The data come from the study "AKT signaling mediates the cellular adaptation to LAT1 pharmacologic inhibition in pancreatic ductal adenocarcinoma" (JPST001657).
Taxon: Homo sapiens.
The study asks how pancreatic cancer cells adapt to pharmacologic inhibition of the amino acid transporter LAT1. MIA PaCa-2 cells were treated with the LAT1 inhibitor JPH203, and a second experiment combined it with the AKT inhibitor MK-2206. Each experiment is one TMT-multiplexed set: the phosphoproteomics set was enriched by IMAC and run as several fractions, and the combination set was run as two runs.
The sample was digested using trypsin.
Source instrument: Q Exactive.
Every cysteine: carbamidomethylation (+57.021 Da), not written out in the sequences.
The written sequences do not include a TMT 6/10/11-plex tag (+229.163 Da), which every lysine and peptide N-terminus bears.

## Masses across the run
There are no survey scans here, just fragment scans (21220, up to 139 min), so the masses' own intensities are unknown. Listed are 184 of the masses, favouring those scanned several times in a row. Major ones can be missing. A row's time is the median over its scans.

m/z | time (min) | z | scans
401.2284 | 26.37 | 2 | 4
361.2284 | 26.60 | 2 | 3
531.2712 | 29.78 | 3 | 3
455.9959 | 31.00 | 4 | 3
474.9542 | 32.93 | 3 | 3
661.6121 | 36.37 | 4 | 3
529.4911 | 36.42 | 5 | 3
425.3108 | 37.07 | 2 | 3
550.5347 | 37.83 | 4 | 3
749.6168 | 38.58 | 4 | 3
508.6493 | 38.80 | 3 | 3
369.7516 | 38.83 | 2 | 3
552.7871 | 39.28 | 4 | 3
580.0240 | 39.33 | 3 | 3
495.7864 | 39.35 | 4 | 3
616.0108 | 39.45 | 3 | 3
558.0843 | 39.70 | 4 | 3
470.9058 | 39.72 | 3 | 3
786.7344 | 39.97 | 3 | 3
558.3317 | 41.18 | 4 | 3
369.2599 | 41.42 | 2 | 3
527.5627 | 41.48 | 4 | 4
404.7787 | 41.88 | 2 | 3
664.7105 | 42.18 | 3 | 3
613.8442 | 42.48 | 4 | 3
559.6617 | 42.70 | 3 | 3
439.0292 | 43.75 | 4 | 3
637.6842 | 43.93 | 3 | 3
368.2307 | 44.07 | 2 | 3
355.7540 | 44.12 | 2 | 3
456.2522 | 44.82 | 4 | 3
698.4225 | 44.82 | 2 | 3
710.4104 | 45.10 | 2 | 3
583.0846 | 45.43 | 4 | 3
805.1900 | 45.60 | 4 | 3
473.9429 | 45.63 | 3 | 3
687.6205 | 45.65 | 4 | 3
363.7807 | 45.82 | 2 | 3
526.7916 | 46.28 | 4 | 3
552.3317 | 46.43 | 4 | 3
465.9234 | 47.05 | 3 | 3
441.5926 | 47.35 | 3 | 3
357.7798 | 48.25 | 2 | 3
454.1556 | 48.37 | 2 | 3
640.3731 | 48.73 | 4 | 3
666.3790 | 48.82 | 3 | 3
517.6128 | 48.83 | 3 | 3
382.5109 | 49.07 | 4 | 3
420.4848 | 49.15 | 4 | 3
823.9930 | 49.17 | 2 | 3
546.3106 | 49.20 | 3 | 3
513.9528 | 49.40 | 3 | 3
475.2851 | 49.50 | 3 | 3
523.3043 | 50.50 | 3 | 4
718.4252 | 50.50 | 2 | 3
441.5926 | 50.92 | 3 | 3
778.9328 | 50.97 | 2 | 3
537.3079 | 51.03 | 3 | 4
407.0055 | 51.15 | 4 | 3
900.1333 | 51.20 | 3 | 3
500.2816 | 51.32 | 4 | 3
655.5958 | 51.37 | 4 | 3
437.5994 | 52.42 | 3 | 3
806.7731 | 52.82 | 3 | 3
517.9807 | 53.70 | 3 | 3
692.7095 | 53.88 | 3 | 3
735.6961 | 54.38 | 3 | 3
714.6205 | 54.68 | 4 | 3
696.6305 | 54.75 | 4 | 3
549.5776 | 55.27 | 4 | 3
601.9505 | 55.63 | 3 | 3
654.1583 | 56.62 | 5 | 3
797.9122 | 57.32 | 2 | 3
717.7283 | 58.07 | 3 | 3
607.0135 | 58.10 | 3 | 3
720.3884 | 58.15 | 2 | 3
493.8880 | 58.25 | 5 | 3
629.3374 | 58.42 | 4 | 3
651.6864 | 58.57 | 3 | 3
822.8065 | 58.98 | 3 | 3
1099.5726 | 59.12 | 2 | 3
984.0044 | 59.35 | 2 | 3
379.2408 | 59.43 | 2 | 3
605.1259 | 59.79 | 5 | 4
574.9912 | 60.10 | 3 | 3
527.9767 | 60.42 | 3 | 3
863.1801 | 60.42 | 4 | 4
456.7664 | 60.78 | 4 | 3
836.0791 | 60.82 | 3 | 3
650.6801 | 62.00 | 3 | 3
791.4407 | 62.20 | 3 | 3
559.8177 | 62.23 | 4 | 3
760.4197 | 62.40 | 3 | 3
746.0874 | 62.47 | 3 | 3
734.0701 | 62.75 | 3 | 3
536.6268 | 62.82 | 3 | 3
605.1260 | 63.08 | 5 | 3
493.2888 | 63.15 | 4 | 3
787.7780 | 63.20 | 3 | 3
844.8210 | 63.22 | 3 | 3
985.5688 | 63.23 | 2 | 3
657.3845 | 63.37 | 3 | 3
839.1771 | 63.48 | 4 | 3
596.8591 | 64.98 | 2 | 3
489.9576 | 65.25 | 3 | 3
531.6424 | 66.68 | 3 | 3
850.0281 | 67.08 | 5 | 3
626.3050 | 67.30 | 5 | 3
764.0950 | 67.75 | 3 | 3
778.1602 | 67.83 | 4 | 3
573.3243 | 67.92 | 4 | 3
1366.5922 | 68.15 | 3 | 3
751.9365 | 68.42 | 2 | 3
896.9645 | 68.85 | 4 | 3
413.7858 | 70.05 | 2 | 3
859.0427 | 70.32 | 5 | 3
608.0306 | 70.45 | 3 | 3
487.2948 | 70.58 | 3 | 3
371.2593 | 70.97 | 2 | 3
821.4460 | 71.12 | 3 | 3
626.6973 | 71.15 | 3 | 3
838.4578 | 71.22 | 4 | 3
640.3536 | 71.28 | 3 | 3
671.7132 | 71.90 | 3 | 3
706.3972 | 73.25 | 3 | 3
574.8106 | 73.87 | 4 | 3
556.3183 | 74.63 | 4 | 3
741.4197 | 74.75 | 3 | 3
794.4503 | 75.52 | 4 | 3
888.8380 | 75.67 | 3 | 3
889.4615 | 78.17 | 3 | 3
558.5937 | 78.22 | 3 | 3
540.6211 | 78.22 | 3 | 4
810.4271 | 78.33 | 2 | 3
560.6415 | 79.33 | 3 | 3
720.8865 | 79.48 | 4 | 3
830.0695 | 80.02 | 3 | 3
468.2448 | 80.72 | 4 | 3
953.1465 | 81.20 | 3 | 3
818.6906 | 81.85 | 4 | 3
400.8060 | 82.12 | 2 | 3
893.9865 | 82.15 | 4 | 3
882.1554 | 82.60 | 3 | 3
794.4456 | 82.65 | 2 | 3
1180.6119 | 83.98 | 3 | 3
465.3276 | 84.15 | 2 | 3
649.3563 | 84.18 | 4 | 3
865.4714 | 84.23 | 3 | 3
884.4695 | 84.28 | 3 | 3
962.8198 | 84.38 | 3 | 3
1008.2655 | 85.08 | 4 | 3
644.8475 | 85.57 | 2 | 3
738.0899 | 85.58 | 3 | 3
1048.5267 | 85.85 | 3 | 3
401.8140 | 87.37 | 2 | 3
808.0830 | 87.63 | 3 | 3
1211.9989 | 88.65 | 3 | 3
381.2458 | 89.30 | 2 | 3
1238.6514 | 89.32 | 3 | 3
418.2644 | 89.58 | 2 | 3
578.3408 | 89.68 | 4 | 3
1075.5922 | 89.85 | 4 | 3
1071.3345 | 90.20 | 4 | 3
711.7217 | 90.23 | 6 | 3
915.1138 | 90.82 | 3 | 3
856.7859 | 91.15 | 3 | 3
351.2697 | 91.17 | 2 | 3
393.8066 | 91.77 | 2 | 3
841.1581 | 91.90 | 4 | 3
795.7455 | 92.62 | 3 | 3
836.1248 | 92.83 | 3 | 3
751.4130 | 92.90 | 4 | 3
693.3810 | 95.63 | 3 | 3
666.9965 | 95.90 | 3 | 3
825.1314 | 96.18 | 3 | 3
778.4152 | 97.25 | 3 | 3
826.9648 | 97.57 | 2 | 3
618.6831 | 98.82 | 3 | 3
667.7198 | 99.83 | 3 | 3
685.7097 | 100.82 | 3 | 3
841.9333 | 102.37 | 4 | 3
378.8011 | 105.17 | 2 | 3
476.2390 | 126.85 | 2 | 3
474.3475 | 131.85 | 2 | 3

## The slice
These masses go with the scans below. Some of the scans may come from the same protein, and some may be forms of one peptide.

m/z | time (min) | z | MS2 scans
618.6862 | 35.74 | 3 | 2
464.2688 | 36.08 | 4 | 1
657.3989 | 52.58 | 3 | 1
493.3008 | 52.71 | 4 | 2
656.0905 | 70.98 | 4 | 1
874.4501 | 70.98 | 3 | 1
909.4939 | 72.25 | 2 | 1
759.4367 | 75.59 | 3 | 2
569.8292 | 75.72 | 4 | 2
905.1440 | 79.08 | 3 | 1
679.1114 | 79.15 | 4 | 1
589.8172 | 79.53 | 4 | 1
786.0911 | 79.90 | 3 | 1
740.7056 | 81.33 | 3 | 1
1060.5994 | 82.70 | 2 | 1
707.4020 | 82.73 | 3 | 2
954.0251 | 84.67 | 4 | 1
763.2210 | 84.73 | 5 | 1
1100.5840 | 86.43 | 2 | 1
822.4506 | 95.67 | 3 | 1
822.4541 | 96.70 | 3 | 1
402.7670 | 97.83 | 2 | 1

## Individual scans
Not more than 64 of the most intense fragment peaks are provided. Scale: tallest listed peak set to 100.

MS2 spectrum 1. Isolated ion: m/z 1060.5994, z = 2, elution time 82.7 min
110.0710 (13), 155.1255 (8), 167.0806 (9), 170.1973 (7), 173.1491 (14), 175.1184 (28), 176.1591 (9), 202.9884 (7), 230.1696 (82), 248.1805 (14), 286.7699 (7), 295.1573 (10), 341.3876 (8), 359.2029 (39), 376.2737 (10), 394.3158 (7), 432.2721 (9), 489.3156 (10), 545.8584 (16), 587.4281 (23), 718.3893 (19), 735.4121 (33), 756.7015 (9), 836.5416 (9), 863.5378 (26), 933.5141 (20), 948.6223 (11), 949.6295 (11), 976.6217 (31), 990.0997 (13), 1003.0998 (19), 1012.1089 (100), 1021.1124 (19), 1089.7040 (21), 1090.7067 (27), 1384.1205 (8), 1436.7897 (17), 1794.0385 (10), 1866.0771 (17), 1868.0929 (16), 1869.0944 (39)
Fragment assignments: 175.1184 y1, 359.2029 y3, 587.4281 b1, 863.5378 b3, 976.6217 b4, 1089.7040 b5, 735.4121 y7-H3PO4, 933.5141 y9-H3PO4, 948.6223 a4, 230.1696 cleaved tag, 949.6295 a4 isotope, 1090.7067 b5 isotope
Match: KFELLPTPPLS(ph)PSR
Est. probability: 95%

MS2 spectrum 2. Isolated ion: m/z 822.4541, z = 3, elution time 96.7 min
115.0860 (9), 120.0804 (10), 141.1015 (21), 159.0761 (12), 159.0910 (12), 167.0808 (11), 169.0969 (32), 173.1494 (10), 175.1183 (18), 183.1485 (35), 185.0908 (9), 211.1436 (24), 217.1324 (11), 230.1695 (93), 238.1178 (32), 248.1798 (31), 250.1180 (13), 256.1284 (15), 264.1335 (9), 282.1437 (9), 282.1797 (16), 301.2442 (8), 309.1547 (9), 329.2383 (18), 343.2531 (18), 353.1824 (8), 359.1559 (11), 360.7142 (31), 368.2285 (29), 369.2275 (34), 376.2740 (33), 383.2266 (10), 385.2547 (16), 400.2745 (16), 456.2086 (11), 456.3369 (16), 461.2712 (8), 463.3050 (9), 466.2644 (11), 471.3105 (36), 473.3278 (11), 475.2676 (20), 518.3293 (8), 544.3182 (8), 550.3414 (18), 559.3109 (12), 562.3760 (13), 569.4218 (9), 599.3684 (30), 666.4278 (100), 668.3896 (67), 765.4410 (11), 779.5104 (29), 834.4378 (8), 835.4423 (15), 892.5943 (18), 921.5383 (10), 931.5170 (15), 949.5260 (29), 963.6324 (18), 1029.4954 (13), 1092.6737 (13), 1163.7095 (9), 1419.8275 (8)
Fragment assignments: 175.1183 y1, 385.2547 y3, 666.4278 y6, 779.5104 y7, 892.5943 y8, 963.6324 y9, 1092.6737 y10, 1163.7095 y11, 329.2383 b1, 400.2745 b2, 471.3105 b3, 599.3684 b4, 368.2285 y3-NH3, 668.3896 b5-H3PO4, 765.4410 b6-H3PO4, 949.5260 b8-H3PO4, 1029.4954 b8-H2O, 301.2442 a1, 238.1178 int SPA-H2O, 256.1284 int SPA, 264.1335 int PPS-H2O, 282.1437 int PPS, 282.1797 int LPA, 353.1824 int PSPA, 359.1559 int ASAE, 456.2086 int PASAE, 230.1695 cleaved tag
Match: VAAQS(ph)PPSPASAEALLPALPLR
Est. probability: 98%

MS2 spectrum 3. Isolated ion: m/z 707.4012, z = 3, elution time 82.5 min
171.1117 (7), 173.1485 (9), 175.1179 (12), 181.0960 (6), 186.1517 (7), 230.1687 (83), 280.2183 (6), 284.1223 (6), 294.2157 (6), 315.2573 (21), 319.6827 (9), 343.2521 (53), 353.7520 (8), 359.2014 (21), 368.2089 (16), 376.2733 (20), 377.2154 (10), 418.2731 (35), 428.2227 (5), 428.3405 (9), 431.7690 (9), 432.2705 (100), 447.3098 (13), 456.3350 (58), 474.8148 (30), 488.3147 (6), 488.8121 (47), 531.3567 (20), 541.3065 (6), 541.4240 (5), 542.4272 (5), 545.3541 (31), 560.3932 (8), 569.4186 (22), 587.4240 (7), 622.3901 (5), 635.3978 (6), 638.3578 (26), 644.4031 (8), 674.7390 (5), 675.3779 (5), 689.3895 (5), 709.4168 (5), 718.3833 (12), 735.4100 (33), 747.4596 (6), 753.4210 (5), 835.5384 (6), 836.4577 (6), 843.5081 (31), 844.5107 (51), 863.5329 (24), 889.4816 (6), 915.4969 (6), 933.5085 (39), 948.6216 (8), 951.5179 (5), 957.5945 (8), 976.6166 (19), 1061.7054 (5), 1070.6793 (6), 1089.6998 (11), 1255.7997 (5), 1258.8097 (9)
The same neutral mass as scan 1, in a different charge state and at about the same time. Shared peaks include that scan's b1, b3, b4, b5, y1 and y3.
Fragment assignments: 175.1179 y1, 359.2014 y3, 587.4240 b1, 294.2157 b1^2, 863.5329 b3, 432.2705 b3^2, 976.6166 b4, 488.8121 b4^2, 1089.6998 b5, 545.3541 b5^2, 644.4031 b7^2, 428.2227 y4-H3PO4, 541.3065 y5-H3PO4, 638.3578 y6-H3PO4, 319.6827 y6-H3PO4^2, 735.4100 y7-H3PO4, 368.2089 y7-H3PO4^2, 836.4577 y8-H3PO4, 933.5085 y9-H3PO4, 635.3978 b7-H2O^2, 835.5384 a3, 948.6216 a4, 1061.7054 a5, 674.7390 prec-H3PO4^3, 230.1687 cleaved tag
Match: KFELLPTPPLS(ph)PSR
Est. probability: 98%

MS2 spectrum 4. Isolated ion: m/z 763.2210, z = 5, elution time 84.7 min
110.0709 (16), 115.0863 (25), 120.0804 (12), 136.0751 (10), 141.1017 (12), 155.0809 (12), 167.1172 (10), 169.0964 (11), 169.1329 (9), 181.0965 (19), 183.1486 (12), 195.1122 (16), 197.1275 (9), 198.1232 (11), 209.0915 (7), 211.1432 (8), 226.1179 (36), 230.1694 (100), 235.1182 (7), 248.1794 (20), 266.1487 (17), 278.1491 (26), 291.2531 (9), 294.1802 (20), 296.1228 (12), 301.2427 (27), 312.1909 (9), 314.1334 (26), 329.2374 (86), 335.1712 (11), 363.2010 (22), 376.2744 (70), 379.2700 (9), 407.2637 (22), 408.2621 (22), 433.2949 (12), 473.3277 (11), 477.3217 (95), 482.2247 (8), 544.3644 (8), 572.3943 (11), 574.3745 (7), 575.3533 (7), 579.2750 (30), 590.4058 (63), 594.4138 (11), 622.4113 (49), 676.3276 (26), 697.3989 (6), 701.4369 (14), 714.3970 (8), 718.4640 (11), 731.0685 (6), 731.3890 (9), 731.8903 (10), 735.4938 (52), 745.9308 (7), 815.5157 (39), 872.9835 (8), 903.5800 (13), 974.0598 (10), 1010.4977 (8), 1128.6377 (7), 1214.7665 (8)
Fragment assignments: 376.2744 y1, 477.3217 y2, 590.4058 y3, 718.4640 y4, 815.5157 y5, 408.2621 y5^2, 1128.6377 y8, 697.3989 y11^2, 329.2374 b1, 622.4113 b4, 735.4938 b5, 903.5800 b7, 1214.7665 b10, 974.0598 b18^2, 572.3943 y3-H2O, 701.4369 y4-NH3, 301.2427 a1, 594.4138 a4, 141.1017 int PA-CO, 155.0809 int GP, 167.1172 int PP-CO, 169.0964 int PA, 169.1329 int PV-CO, 183.1486 int LP-CO, 195.1122 int PP, 197.1275 int PV, 198.1232 int PQ-CO, 211.1432 int LP, 226.1179 int PQ, 235.1182 int PH, 266.1487 int PAP, 294.1802 int PPV, 296.1228 int PTD-H2O, 312.1909 int PLT, 314.1334 int PTD, 363.2010 int PPPA, 407.2637 int PPVL, 482.2247 int PAPTD, 575.3533 int PPVLPA, 579.2750 int PPAPTD, 110.0709 immonium H, 230.1694 cleaved tag
Match: VPPVLPAPLTPHGTSPVGPPT(ph)PPPAPTDPQLTK
Est. probability: 55%
Runners-up: VPPVLPAPLTPHGTS(ph)PVGPPTPPPAPTDPQLTK (25%); VPPVLPAPLTPHGT(ph)SPVGPPTPPPAPTDPQLTK (5%); other (15%)

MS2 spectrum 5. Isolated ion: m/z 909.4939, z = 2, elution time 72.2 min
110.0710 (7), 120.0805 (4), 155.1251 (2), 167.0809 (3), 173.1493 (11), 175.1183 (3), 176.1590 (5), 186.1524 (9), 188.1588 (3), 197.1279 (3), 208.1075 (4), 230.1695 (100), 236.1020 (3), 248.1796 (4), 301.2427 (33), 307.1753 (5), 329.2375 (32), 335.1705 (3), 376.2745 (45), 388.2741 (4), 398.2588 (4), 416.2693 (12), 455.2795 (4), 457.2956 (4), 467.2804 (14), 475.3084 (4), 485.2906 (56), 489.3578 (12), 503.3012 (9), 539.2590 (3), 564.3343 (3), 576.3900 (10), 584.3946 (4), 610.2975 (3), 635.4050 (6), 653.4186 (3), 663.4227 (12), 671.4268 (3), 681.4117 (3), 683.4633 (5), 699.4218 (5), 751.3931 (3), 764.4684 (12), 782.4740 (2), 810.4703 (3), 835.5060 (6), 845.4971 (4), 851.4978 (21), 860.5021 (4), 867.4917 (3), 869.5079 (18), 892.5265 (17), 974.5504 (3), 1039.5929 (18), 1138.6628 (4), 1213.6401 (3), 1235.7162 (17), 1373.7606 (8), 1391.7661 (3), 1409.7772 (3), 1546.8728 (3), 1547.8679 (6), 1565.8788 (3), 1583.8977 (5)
Fragment assignments: 376.2745 y1, 489.3578 y2, 576.3900 y3, 663.4227 y4, 764.4684 y5, 835.5060 y6, 892.5265 y7, 1039.5929 y8, 1138.6628 y9, 1235.7162 y10, 329.2375 b1, 416.2693 b2, 1391.7661 y12-H3PO4, 398.2588 b2-H2O, 485.2906 b3-H3PO4, 681.4117 b5-H3PO4, 301.2427 a1, 388.2741 a2, 860.5021 prec-H3PO4^2, 197.1279 int PV, 120.0805 immonium F, 230.1695 cleaved tag
Match: VSS(ph)PVFGATSSIK
Est. probability: 99%

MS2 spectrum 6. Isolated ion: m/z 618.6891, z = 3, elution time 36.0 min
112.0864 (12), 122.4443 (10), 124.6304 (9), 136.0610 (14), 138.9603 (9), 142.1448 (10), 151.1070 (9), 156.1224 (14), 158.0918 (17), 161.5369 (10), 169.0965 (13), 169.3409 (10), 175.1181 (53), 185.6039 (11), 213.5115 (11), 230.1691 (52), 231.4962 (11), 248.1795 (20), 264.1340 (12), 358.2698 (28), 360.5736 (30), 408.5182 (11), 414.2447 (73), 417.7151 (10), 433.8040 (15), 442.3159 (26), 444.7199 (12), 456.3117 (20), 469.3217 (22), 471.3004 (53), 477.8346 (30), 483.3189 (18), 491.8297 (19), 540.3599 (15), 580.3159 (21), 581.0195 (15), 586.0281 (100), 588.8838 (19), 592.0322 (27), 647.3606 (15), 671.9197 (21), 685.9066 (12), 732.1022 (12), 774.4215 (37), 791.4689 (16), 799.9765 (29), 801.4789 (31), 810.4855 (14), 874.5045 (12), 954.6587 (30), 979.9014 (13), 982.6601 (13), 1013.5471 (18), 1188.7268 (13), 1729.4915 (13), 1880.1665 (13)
Fragment assignments: 175.1181 y1, 414.2447 y4, 456.3117 b4^2, 982.6601 b5, 491.8297 b5^2, 540.3599 b6^2, 588.8838 b7^2, 158.0918 y1-NH3, 580.3159 y6-H3PO4, 774.4215 y8-H3PO4, 1013.5471 y11-H3PO4, 685.9066 y12-H3PO4^2, 483.3189 b5-NH3^2, 671.9197 b9-H3PO4^2, 954.6587 a5, 586.0281 prec-H3PO4^3, 169.0965 int PA, 112.0864 immonium R-NH3, 230.1691 cleaved tag
Match: RKPAAPPPS(ph)PAAR
Est. probability: 99%

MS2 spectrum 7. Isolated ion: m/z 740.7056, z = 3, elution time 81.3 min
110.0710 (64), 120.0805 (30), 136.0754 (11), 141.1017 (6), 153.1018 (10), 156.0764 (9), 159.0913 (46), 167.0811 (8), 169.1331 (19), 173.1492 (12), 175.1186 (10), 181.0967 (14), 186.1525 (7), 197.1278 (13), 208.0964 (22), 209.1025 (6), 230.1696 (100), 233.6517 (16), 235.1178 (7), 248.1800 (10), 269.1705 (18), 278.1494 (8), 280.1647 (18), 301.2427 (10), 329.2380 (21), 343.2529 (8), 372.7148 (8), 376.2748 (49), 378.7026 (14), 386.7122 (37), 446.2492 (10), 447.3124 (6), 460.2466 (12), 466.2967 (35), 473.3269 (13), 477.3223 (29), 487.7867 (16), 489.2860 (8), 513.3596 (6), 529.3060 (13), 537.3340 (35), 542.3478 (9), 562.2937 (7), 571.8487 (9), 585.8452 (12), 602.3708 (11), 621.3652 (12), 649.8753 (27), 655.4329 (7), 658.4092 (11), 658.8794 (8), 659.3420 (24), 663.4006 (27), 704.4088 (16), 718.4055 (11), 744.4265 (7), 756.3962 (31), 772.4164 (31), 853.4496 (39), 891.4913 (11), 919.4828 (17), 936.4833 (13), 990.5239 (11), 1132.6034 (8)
Fragment assignments: -
Match: unknown

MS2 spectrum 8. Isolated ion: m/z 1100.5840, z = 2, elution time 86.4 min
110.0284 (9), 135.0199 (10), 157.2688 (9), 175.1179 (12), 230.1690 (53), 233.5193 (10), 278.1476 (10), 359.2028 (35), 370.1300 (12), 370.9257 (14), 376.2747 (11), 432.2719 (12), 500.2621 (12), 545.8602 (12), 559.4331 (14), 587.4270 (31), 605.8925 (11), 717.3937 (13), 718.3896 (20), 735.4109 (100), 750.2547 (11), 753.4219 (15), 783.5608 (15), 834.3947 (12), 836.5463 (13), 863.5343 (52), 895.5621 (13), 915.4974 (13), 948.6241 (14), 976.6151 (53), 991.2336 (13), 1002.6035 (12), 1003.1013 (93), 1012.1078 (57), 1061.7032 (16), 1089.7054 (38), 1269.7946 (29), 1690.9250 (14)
Compared with scan 1, this peptide measures about 79.97 Da heavier. Recurring here: scan 1's b1, b3, b4, b5, y1 and y3.
Fragment assignments: 175.1179 y1, 359.2028 y3, 587.4270 b1, 863.5343 b3, 976.6151 b4, 1089.7054 b5, 735.4109 y7-H3PO4, 1269.7946 b7-H3PO4, 559.4331 a1, 948.6241 a4, 1061.7032 a5, 230.1690 cleaved tag
Match: KFELLPT(ph)PPLS(ph)PSR
Est. probability: 99%

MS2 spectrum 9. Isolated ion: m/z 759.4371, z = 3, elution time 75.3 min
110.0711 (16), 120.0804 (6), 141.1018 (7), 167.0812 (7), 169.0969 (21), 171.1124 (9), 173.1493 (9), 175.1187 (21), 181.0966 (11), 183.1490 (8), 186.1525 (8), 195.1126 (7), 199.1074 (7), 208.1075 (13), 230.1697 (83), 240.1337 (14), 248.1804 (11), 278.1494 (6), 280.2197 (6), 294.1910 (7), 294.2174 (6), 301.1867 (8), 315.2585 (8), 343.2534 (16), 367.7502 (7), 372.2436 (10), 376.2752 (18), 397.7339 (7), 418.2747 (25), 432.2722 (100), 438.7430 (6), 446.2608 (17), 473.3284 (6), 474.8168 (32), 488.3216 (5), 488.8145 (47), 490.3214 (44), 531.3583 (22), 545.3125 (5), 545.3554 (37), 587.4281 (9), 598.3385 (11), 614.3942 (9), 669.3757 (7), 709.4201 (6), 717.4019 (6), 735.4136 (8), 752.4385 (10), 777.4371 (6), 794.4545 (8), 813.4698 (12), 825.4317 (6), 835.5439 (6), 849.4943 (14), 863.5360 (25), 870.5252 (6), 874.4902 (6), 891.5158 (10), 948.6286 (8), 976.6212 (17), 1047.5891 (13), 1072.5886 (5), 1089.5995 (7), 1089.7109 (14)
Relative to scan 8, this peptide measures about 76.14 Da heavier. Shared peaks include that scan's b1, b3, b4, b5 and y1.
Fragment assignments: 175.1187 y1, 587.4281 b1, 294.2174 b1^2, 367.7502 b2^2, 863.5360 b3, 432.2722 b3^2, 976.6212 b4, 488.8145 b4^2, 1089.7109 b5, 545.3554 b5^2, 794.4545 y7-H3PO4, 397.7339 y7-H3PO4^2, 891.5158 y8-H3PO4, 446.2608 y8-H3PO4^2, 545.3125 y10-H3PO4^2, 835.5439 a3, 948.6286 a4, 120.0804 immonium F, 230.1697 cleaved tag
Match: KFELLPTPPLSPS(ph)RR
Est. probability: 65%
Runners-up: KFELLPTPPLS(ph)PSRR (35%)

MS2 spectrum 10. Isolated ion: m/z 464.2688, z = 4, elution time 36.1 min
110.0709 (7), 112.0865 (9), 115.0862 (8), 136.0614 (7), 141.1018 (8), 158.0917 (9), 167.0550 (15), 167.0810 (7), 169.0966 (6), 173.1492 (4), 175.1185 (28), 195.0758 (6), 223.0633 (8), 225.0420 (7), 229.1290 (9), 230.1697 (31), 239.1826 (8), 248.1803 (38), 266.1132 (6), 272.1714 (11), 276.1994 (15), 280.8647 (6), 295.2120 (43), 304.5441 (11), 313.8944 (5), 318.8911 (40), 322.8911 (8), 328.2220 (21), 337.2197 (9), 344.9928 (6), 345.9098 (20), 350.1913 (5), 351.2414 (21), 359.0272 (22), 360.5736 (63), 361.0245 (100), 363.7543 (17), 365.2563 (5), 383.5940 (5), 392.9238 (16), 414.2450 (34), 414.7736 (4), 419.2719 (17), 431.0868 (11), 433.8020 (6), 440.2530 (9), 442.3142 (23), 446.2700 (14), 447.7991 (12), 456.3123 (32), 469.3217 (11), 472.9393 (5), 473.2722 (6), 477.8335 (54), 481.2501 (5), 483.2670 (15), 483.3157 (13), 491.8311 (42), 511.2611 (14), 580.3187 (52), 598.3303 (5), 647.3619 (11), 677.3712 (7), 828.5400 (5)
Same neutral mass as scan 6, in a different charge state and at about the same time. The peaks in common include scan 6's b4^2, b5^2, y1 and y4.
Fragment assignments: 175.1185 y1, 414.2450 y4, 280.8647 b3^3, 456.3123 b4^2, 304.5441 b4^3, 491.8311 b5^2, 328.2220 b5^3, 360.5736 b6^3, 392.9238 b7^3, 158.0917 y1-NH3, 229.1290 y2-NH3, 483.2670 y5-H3PO4, 580.3187 y6-H3PO4, 677.3712 y7-H3PO4, 363.7543 b2-NH3^2, 447.7991 b4-NH3^2, 483.3157 b5-NH3^2, 112.0865 immonium R-NH3, 230.1697 cleaved tag
Match: RKPAAPPPS(ph)PAAR
Est. probability: 99%

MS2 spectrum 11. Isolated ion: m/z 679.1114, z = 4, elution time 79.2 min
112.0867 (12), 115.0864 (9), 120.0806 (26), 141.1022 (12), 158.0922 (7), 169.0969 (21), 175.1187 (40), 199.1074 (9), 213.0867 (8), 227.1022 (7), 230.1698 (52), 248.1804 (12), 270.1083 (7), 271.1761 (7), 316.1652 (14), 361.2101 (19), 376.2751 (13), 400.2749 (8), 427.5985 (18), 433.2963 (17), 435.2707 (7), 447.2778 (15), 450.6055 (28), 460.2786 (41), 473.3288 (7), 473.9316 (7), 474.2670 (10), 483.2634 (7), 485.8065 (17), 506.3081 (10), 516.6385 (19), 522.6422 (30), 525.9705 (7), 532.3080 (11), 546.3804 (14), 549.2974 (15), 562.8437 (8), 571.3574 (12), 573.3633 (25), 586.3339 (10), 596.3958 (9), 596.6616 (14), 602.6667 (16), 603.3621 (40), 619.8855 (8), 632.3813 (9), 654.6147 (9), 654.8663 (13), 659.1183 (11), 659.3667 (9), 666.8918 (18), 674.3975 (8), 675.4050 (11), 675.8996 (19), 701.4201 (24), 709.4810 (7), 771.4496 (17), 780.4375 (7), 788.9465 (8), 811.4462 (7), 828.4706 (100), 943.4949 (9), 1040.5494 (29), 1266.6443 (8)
Fragment assignments: 175.1187 y1, 435.2707 y3, 506.3081 y4, 603.3621 y5, 674.3975 y6, 771.4496 y7, 828.4706 y8, 943.4949 y9, 1040.5494 y10, 1266.6443 y12, 361.2101 b1, 460.2786 b2, 573.3633 b3, 701.4201 b4, 485.8065 b6^2, 562.8437 b8^2, 427.5985 b9^3, 483.2634 b10^3, 158.0922 y1-NH3, 271.1761 y2-NH3, 586.3339 y5-NH3, 811.4462 y8-NH3, 632.3813 b9-NH3^2, 675.4050 b10-H3PO4^2, 654.6147 prec-H3PO4^4, 141.1022 int PA-CO, 169.0969 int PA, 199.1074 int PE-CO, 213.0867 int PD, 227.1022 int PE, 270.1083 int PDG, 316.1652 int PAF, 112.0867 immonium R-NH3, 120.0806 immonium F, 230.1698 cleaved tag, 654.8663 prec-H3PO4^4 isotope
Match: MVIQLRPGRS(ph)PEPDGPAPAFLR
Est. probability: 99%

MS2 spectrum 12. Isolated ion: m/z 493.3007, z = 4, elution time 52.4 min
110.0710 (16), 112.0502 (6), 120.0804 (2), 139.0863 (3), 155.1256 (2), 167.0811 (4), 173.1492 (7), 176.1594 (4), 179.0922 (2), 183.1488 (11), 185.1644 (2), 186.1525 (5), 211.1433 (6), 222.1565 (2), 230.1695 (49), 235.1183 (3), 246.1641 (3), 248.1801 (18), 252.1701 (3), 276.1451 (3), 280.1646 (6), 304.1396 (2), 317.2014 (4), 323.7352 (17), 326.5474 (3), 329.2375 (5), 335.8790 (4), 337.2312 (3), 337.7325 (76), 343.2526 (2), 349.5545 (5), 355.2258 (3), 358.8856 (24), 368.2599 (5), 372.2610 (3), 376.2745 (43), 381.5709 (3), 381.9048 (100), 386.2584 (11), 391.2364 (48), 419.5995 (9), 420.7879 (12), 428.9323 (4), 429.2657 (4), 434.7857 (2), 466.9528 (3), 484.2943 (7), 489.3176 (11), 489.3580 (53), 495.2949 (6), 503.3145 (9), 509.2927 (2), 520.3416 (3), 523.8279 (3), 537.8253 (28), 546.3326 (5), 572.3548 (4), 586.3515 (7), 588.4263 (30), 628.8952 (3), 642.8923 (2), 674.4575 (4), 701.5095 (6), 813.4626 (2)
Fragment assignments: 376.2745 y1, 489.3580 y2, 588.4263 y3, 701.5095 y4, 317.2014 b1, 674.4575 b2, 337.7325 b2^2, 386.2584 b3^2, 434.7857 b4^2, 503.3145 b5^2, 335.8790 b5^3, 537.8253 b6-H3PO4^2, 586.3515 b7-H3PO4^2, 642.8923 b8-H3PO4^2, 183.1488 int PL-CO, 211.1433 int PL, 235.1183 int PH, 110.0710 immonium H, 230.1695 cleaved tag
Match: SKPPHS(ph)PLVLK
Est. probability: 99%

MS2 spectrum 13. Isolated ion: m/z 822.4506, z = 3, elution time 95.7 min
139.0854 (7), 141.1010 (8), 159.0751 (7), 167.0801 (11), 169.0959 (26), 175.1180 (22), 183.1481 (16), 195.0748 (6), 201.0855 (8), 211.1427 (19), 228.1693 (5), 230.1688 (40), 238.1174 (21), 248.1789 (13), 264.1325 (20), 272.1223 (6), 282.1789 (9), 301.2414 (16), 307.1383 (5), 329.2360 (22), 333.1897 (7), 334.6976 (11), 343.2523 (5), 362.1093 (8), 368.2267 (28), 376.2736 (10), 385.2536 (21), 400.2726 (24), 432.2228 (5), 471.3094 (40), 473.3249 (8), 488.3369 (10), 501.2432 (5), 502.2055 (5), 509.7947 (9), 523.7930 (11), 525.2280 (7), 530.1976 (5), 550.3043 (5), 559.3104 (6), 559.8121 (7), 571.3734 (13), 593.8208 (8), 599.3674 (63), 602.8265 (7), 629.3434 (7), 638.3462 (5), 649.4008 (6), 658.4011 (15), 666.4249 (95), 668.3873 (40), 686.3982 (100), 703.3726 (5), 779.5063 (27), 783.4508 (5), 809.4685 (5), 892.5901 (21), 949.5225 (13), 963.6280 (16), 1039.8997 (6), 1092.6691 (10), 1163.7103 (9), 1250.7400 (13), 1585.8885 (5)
The same precursor as scan 2. A modification may sit on another residue here, which would move the fragments between the two sites. The peaks in common include scan 2's y1, y3, y6, y7, y8, y9, y10 and y11.
Fragment assignments: 175.1180 y1, 385.2536 y3, 666.4249 y6, 779.5063 y7, 892.5901 y8, 963.6280 y9, 1092.6691 y10, 1163.7103 y11, 1250.7400 y12, 329.2360 b1, 400.2726 b2, 471.3094 b3, 599.3674 b4, 686.3982 b5, 783.4508 b6, 368.2267 y3-NH3, 649.4008 y6-NH3, 668.3873 b5-H2O, 949.5225 b8-H3PO4, 301.2414 a1, 571.3734 a4, 658.4011 a5, 141.1010 int PA-CO, 159.0751 int AS, 169.0959 int PA, 183.1481 int LP-CO, 201.0855 int AE, 211.1427 int LP, 272.1223 int AEA, 282.1789 int LPA, 362.1093 int PPS(ph), 530.1976 int PPS(ph)PA, 230.1688 cleaved tag
Match: VAAQSPPS(ph)PASAEALLPALPLR
Est. probability: 98%

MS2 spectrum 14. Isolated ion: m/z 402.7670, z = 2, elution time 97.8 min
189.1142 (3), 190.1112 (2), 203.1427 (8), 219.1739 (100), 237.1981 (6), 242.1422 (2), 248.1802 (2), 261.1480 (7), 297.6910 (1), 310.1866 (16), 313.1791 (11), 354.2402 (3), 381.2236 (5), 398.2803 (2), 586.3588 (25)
Fragment assignments: -
Match: unidentified

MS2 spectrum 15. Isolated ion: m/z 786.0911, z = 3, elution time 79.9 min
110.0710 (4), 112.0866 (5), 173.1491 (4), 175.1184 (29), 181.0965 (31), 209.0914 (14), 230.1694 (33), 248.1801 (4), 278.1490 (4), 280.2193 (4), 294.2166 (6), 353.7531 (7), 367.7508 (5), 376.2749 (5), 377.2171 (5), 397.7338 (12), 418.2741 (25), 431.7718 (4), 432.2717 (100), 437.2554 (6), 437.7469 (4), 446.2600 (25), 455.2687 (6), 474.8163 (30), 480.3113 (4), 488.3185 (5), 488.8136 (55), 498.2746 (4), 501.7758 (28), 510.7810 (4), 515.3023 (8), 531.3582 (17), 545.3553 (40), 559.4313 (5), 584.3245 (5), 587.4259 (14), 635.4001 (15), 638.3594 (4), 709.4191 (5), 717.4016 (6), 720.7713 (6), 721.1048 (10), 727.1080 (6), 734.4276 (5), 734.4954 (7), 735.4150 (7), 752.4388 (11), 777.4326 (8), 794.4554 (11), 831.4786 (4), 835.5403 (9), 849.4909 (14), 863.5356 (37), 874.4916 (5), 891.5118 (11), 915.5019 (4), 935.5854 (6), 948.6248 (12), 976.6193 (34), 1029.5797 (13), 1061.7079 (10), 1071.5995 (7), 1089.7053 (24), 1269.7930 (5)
Compared with scan 8, the neutral mass is about 156.10 Da heavier. Shared peaks include that scan's b1, b3, b4, b5 and y1. Shifted by that mass: scan 8's y3 to 515.3023 (y4 here).
Fragment assignments: 175.1184 y1, 515.3023 y4, 587.4259 b1, 294.2166 b1^2, 734.4954 b2, 367.7508 b2^2, 863.5356 b3, 432.2717 b3^2, 976.6193 b4, 488.8136 b4^2, 1089.7053 b5, 545.3553 b5^2, 498.2746 y4-NH3, 584.3245 y5-H3PO4, 794.4554 y7-H3PO4, 397.7338 y7-H3PO4^2, 891.5118 y8-H3PO4, 446.2600 y8-H3PO4^2, 1269.7930 b7-H3PO4, 635.4001 b7-H3PO4^2, 559.4313 a1, 835.5403 a3, 948.6248 a4, 1061.7079 a5, 112.0866 immonium R-NH3, 230.1694 cleaved tag
Match: KFELLPT(ph)PPLS(ph)PSRR
Est. probability: 98%

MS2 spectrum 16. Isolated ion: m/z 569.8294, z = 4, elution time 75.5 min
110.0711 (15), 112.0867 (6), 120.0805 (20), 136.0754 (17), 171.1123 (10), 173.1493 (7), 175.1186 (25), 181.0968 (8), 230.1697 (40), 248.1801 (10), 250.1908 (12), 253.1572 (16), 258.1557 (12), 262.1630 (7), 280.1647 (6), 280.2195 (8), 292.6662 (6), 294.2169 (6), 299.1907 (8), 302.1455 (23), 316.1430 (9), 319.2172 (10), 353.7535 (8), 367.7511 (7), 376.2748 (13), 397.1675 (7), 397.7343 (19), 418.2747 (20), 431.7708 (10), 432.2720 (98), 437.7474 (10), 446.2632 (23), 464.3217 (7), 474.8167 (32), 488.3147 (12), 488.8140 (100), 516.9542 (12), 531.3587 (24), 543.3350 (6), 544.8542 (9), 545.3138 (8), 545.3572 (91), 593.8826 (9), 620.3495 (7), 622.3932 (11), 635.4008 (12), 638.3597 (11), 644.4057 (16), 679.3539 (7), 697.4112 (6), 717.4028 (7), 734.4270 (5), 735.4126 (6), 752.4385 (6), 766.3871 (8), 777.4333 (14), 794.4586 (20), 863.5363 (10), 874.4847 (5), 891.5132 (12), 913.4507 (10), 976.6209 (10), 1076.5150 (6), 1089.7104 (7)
Against scan 15, this peptide measures about 79.96 Da lighter. The peaks in common include scan 15's b2^2, b3, b3^2, b4, b4^2, b5, b5^2 and y1.
Fragment assignments: 175.1186 y1, 258.1557 y4^2, 294.2169 b1^2, 367.7511 b2^2, 863.5363 b3, 432.2720 b3^2, 976.6209 b4, 488.8140 b4^2, 1089.7104 b5, 545.3572 b5^2, 593.8826 b6^2, 644.4057 b7^2, 292.6662 y5-H3PO4^2, 697.4112 y6-H3PO4, 794.4586 y7-H3PO4, 397.7343 y7-H3PO4^2, 891.5132 y8-H3PO4, 446.2632 y8-H3PO4^2, 545.3138 y10-H3PO4^2, 635.4008 b7-H2O^2, 112.0867 immonium R-NH3, 120.0805 immonium F, 230.1697 cleaved tag
Match: KFELLPTPPLS(ph)PSRR
Est. probability: 95%

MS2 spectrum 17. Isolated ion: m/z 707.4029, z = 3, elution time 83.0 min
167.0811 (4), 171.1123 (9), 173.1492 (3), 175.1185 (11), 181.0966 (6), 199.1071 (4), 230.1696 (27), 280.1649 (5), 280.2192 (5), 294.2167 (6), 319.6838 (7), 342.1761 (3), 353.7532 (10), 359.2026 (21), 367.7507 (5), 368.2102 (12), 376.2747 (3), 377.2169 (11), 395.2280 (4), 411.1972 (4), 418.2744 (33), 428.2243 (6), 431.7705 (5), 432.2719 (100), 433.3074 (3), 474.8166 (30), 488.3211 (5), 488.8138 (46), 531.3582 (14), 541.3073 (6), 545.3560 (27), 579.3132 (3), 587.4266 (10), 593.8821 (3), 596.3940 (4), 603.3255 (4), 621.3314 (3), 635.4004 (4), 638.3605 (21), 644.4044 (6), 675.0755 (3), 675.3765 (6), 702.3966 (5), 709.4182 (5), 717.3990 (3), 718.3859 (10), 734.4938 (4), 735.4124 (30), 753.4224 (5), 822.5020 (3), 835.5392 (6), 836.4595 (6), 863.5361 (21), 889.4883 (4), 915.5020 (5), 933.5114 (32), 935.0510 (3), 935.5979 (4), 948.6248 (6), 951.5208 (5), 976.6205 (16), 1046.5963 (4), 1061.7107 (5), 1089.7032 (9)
The same neutral mass as scan 1, in a different charge state and at about the same time. Recurring here: scan 1's b1, b3, b4, b5, y1 and y3.
Fragment assignments: 175.1185 y1, 359.2026 y3, 587.4266 b1, 294.2167 b1^2, 734.4938 b2, 367.7507 b2^2, 863.5361 b3, 432.2719 b3^2, 976.6205 b4, 488.8138 b4^2, 1089.7032 b5, 545.3560 b5^2, 593.8821 b6^2, 644.4044 b7^2, 342.1761 y3-NH3, 428.2243 y4-H3PO4, 541.3073 y5-H3PO4, 638.3605 y6-H3PO4, 319.6838 y6-H3PO4^2, 735.4124 y7-H3PO4, 368.2102 y7-H3PO4^2, 836.4595 y8-H3PO4, 933.5114 y9-H3PO4, 1046.5963 y10-H3PO4, 635.4004 b7-H2O^2, 835.5392 a3, 948.6248 a4, 1061.7107 a5, 171.1123 int PT-CO, 181.0966 int PT-H2O, 199.1071 int PT, 230.1696 cleaved tag
Match: KFELLPTPPLS(ph)PSR
Est. probability: 99%

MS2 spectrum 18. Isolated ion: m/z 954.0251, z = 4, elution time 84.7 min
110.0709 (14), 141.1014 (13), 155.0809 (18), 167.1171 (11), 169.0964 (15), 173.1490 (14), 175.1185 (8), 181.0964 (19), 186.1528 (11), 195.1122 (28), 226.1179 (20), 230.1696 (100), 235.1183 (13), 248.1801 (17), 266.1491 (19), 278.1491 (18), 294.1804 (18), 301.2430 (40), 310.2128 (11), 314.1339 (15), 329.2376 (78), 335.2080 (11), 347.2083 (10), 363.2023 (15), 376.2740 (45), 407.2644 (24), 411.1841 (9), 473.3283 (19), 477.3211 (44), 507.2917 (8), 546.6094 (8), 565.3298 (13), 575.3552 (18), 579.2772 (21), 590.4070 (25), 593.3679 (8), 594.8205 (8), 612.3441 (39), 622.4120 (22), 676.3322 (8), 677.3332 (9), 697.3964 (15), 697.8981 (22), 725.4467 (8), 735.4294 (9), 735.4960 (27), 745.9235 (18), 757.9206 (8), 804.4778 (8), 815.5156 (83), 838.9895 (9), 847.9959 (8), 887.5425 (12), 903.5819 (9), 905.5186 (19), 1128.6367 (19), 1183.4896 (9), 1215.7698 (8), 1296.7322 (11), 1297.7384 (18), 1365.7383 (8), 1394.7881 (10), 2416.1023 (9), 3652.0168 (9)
Fragment assignments: 376.2740 y1, 477.3211 y2, 590.4070 y3, 815.5156 y5, 1128.6367 y8, 1296.7322 y10, 697.3964 y11^2, 745.9235 y12^2, 329.2376 b1, 622.4120 b4, 735.4960 b5, 903.5819 b7, 507.2917 y7-H2O^2, 301.2430 a1, 266.1491 int PAP, 294.1804 int PPV, 310.2128 int PVL, 314.1339 int PTD, 363.2023 int PPPA, 407.2644 int PPVL, 411.1841 int PTDP, 575.3552 int PPVLPA, 579.2772 int PPAPTD, 110.0709 immonium H, 230.1696 cleaved tag, 697.8981 y11^2 isotope, 1297.7384 y10 isotope
Match: VPPVLPAPLTPHGTS(ph)PVGPPTPPPAPTDPQLTK with an M+1 precursor
Est. probability: 35%
Runners-up: VPPVLPAPLT(ph)PHGTSPVGPPTPPPAPTDPQLTK with an M+1 precursor (35%); VPPVLPAPLTPHGTSPVGPPT(ph)PPPAPTDPQLTK with an M+1 precursor (10%); VPPVLPAPLTPHGT(ph)SPVGPPTPPPAPTDPQLTK with an M+1 precursor (5%)

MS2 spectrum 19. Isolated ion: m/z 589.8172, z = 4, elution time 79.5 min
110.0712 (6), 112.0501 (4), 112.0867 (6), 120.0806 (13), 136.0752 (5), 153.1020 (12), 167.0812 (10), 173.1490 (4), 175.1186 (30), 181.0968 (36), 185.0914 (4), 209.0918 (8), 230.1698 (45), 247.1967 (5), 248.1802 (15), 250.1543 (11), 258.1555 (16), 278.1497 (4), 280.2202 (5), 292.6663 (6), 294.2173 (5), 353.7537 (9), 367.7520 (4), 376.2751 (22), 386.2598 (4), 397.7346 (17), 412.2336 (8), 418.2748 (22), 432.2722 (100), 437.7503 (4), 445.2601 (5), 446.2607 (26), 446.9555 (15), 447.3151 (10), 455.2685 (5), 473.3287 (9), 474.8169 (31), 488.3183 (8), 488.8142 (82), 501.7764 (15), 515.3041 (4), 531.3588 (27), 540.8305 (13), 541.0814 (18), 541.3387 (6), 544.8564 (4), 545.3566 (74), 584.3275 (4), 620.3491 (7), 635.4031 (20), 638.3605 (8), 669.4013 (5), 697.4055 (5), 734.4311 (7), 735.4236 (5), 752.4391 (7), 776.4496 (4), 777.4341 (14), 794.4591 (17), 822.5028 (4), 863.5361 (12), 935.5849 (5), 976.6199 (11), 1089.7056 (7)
The same neutral mass as scan 15, in a different charge state and at about the same time. The peaks in common include scan 15's b3, b3^2, b4, b4^2, b5, b5^2, y1 and y4.
Fragment assignments: 175.1186 y1, 515.3041 y4, 258.1555 y4^2, 294.2173 b1^2, 367.7520 b2^2, 863.5361 b3, 432.2722 b3^2, 976.6199 b4, 488.8142 b4^2, 1089.7056 b5, 545.3566 b5^2, 584.3275 y5-H3PO4, 292.6663 y5-H3PO4^2, 697.4055 y6-H3PO4, 794.4591 y7-H3PO4, 397.7346 y7-H3PO4^2, 446.2607 y8-H3PO4^2, 635.4031 b7-H3PO4^2, 167.0812 int PS-H2O, 185.0914 int PS, 112.0867 immonium R-NH3, 120.0806 immonium F, 230.1698 cleaved tag
Match: KFELLPT(ph)PPLS(ph)PSRR
Est. probability: 90%

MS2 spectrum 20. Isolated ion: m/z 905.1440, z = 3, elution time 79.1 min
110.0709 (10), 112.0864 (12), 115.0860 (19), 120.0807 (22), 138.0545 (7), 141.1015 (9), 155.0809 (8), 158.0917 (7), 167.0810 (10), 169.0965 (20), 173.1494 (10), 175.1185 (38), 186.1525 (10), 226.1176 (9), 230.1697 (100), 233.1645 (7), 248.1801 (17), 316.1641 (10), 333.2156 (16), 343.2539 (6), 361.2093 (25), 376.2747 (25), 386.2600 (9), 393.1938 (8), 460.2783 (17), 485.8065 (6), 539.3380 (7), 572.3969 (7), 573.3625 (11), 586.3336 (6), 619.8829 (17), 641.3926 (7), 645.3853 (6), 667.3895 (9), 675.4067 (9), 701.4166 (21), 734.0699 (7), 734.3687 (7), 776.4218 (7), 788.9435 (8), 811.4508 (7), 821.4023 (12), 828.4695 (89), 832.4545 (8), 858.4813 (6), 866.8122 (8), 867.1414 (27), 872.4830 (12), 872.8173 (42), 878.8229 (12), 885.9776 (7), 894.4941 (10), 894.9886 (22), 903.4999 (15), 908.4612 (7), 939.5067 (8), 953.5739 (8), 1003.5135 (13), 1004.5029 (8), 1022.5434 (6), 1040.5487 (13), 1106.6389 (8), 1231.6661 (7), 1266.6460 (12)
The same neutral mass as scan 11, at another charge and at about the same time. The peaks in common include that scan's b2, b3, b4, b6^2, y1, y8, y10 and y12.
Fragment assignments: 175.1185 y1, 828.4695 y8, 1040.5487 y10, 1266.6460 y12, 361.2093 b1, 460.2783 b2, 573.3625 b3, 701.4166 b4, 485.8065 b6^2, 158.0917 y1-NH3, 586.3336 y5-NH3, 811.4508 y8-NH3, 1022.5434 y10-H2O, 953.5739 b6-NH3, 675.4067 b10-H3PO4^2, 894.4941 b14-H3PO4^2, 333.2156 a1, 872.4830 prec-H3PO4^3, 226.1176 int GPA, 316.1641 int PAF, 112.0864 immonium R-NH3, 120.0807 immonium F, 230.1697 cleaved tag
Match: MVIQLRPGRS(ph)PEPDGPAPAFLR
Est. probability: 90%

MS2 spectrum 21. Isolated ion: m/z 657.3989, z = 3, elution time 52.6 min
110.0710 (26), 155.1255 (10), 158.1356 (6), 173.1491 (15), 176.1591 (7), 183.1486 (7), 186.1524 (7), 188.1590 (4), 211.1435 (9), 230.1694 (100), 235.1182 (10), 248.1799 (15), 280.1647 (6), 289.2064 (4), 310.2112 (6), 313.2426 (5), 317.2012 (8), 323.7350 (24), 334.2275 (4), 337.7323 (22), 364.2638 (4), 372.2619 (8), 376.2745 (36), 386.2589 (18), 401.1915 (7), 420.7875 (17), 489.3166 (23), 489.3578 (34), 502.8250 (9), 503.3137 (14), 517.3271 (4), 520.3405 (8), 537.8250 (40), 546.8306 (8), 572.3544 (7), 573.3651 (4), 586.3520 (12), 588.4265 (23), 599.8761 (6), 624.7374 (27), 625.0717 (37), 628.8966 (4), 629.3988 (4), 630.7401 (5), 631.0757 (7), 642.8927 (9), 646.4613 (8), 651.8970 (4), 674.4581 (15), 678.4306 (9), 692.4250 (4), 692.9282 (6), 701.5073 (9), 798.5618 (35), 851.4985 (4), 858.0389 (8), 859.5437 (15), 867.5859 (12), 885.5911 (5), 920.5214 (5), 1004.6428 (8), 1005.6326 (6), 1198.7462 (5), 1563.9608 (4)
The same neutral mass as scan 12, at another charge and at about the same time. Shared peaks include scan 12's b2, b2^2, b3^2, b5^2, y1, y2, y3 and y4.
Fragment assignments: 376.2745 y1, 489.3578 y2, 588.4265 y3, 701.5073 y4, 798.5618 y5, 317.2012 b1, 674.4581 b2, 337.7323 b2^2, 386.2589 b3^2, 503.3137 b5^2, 867.5859 y6-H3PO4, 1004.6428 y7-H3PO4, 502.8250 y7-H3PO4^2, 1198.7462 y9-H3PO4, 599.8761 y9-H3PO4^2, 537.8250 b6-H3PO4^2, 586.3520 b7-H3PO4^2, 642.8927 b8-H3PO4^2, 692.4250 b9-H3PO4^2, 289.2064 a1, 646.4613 a2, 624.7374 prec-H3PO4^3, 183.1486 int PL-CO, 211.1435 int PL, 235.1182 int PH, 310.2112 int PLV, 110.0710 immonium H, 230.1694 cleaved tag, 625.0717 prec-H3PO4^3 isotope, 692.9282 b9-H3PO4^2 isotope
Match: SKPPHS(ph)PLVLK
Est. probability: 99%

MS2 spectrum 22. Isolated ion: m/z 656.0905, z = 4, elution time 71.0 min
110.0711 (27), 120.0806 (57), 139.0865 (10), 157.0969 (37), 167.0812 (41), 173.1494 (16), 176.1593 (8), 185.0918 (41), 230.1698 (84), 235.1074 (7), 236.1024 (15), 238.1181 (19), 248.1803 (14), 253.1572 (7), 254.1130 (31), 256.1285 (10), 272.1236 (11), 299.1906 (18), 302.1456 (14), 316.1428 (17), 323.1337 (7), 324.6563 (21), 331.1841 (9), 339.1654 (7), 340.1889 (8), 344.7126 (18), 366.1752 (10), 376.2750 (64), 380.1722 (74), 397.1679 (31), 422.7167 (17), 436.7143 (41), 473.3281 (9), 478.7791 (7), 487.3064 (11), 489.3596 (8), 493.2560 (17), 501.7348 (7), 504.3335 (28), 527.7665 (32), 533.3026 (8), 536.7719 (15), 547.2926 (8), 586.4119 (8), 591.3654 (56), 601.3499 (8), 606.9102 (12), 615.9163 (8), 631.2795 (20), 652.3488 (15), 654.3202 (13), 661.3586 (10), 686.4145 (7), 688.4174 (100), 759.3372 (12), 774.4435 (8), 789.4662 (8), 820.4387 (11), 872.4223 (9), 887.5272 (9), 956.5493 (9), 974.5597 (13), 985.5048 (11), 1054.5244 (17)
Fragment assignments: 376.2750 y1, 504.3335 y2, 591.3654 y3, 688.4174 y4, 344.7126 y4^2, 789.4662 y5, 397.1679 b1, 631.2795 b3, 316.1428 b3^2, 759.3372 b4, 380.1722 b4^2, 872.4223 b5, 436.7143 b5^2, 985.5048 b6, 493.2560 b6^2, 536.7719 b7^2, 487.3064 y2-NH3, 533.3026 b3-H3PO4, 661.3586 b4-H3PO4, 331.1841 b4-H3PO4^2, 774.4435 b5-H3PO4, 887.5272 b6-H3PO4, 974.5597 b7-H3PO4, 1054.5244 b7-H2O, 527.7665 b7-H2O^2, 157.0969 int SP-CO, 167.0812 int SP-H2O, 185.0918 int SP, 235.1074 int SF, 238.1181 int PSA-H2O, 254.1130 int SPS-H2O, 256.1285 int PSA, 272.1236 int SPS, 110.0711 immonium H, 120.0806 immonium F, 230.1698 cleaved tag
Match: S(ph)PHQLLSPSSFSPSATPSQK
Est. probability: 99%

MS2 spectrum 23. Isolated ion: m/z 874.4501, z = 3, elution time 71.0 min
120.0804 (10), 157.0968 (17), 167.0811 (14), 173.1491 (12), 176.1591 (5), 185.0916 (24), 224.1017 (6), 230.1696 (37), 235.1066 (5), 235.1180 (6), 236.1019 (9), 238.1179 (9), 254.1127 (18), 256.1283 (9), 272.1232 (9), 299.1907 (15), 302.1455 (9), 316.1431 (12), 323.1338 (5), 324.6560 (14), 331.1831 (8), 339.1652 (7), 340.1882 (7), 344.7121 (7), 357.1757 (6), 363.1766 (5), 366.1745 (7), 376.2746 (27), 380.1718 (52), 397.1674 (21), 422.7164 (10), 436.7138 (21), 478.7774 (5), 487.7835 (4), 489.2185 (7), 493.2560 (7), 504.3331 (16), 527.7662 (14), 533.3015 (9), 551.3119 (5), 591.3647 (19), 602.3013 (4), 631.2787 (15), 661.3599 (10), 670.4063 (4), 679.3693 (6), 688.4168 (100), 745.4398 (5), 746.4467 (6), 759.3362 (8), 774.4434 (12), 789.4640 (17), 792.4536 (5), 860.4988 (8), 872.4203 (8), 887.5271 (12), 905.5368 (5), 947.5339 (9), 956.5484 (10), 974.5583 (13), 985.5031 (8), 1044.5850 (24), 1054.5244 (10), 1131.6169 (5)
Same neutral mass as scan 22, at another charge and at about the same time. Recurring here: scan 22's b6, b6^2, y1, y2, y3, y4, y4^2 and y5.
Fragment assignments: 376.2746 y1, 504.3331 y2, 591.3647 y3, 688.4168 y4, 344.7121 y4^2, 789.4640 y5, 860.4988 y6, 947.5339 y7, 1044.5850 y8, 1131.6169 y9, 397.1674 b1, 631.2787 b3, 316.1431 b3^2, 759.3362 b4, 380.1718 b4^2, 872.4203 b5, 436.7138 b5^2, 985.5031 b6, 493.2560 b6^2, 670.4063 y4-H2O, 533.3015 b3-H3PO4, 661.3599 b4-H3PO4, 331.1831 b4-H3PO4^2, 774.4434 b5-H3PO4, 887.5271 b6-H3PO4, 974.5583 b7-H3PO4, 1054.5244 b7-H2O, 487.7835 b7-H3PO4^2, 527.7662 b7-H2O^2, 157.0968 int SP-CO, 167.0811 int SP-H2O, 185.0916 int SP, 235.1066 int SF, 235.1180 int PH, 238.1179 int PSA-H2O, 254.1127 int SPS-H2O, 256.1283 int PSA, 272.1232 int SPS, 357.1757 int PSAT, 363.1766 int PHQ, 120.0804 immonium F, 230.1696 cleaved tag
Match: S(ph)PHQLLSPSSFSPSATPSQK
Est. probability: 99%

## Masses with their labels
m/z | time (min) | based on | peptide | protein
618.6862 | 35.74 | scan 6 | RKPAAPPPS(ph)PAAR | CEP170B
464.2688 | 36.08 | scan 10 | RKPAAPPPS(ph)PAAR | CEP170B
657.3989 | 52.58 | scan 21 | SKPPHS(ph)PLVLK | MYC
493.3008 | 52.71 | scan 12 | SKPPHS(ph)PLVLK | MYC
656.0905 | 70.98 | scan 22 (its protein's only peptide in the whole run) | S(ph)PHQLLSPSSFSPSATPSQK | POLA2 (rests on one peptide)
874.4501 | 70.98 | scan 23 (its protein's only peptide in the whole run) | S(ph)PHQLLSPSSFSPSATPSQK | POLA2 (rests on one peptide)
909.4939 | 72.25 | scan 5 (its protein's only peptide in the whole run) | VSS(ph)PVFGATSSIK | RBBP8 (rests on one peptide)
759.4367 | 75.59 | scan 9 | KFELLPTPPLSPS(ph)RR (site uncertain) | MYC
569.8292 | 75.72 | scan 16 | KFELLPTPPLS(ph)PSRR | MYC
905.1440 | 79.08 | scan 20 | MVIQLRPGRS(ph)PEPDGPAPAFLR | CEP170B
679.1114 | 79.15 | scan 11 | MVIQLRPGRS(ph)PEPDGPAPAFLR | CEP170B
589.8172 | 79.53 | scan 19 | KFELLPT(ph)PPLS(ph)PSRR | MYC
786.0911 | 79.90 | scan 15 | KFELLPT(ph)PPLS(ph)PSRR | MYC
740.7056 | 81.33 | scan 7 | unassigned | -
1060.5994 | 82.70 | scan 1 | KFELLPTPPLS(ph)PSR | MYC (or a close relative)
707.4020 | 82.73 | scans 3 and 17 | KFELLPTPPLS(ph)PSR | MYC (or a close relative)
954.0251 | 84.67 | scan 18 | VPPVLPAPLTPHGTS(ph)PVGPPTPPPAPTDPQLTK with an M+1 precursor (site uncertain) | CEP170B
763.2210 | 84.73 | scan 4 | VPPVLPAPLTPHGTSPVGPPT(ph)PPPAPTDPQLTK (site uncertain) | CEP170B
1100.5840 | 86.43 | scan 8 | KFELLPT(ph)PPLS(ph)PSR | MYC (or a close relative)
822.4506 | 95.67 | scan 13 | VAAQSPPS(ph)PASAEALLPALPLR | CEP170B
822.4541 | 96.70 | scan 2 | VAAQS(ph)PPSPASAEALLPALPLR | CEP170B
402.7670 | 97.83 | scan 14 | unassigned | -

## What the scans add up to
- Scans 1, 3, 8, 9, 12, 15, 16, 17, 19 and 21: 3 peptides of Myc proto-oncogene protein (MYC, P01106). These scans cover residues 67-81 and 303-313 of its 454 residues. 1 of the peptides could also come from a close relative.
- Scans 2, 4, 6, 10, 11, 13, 18 and 20: 4 peptides of Centrosomal protein of 170 kDa protein B (CEP170B, Q9Y4F5). These scans cover residues 522-554, 844-865, 1080-1092 and 1541-1562 of its 1589 residues.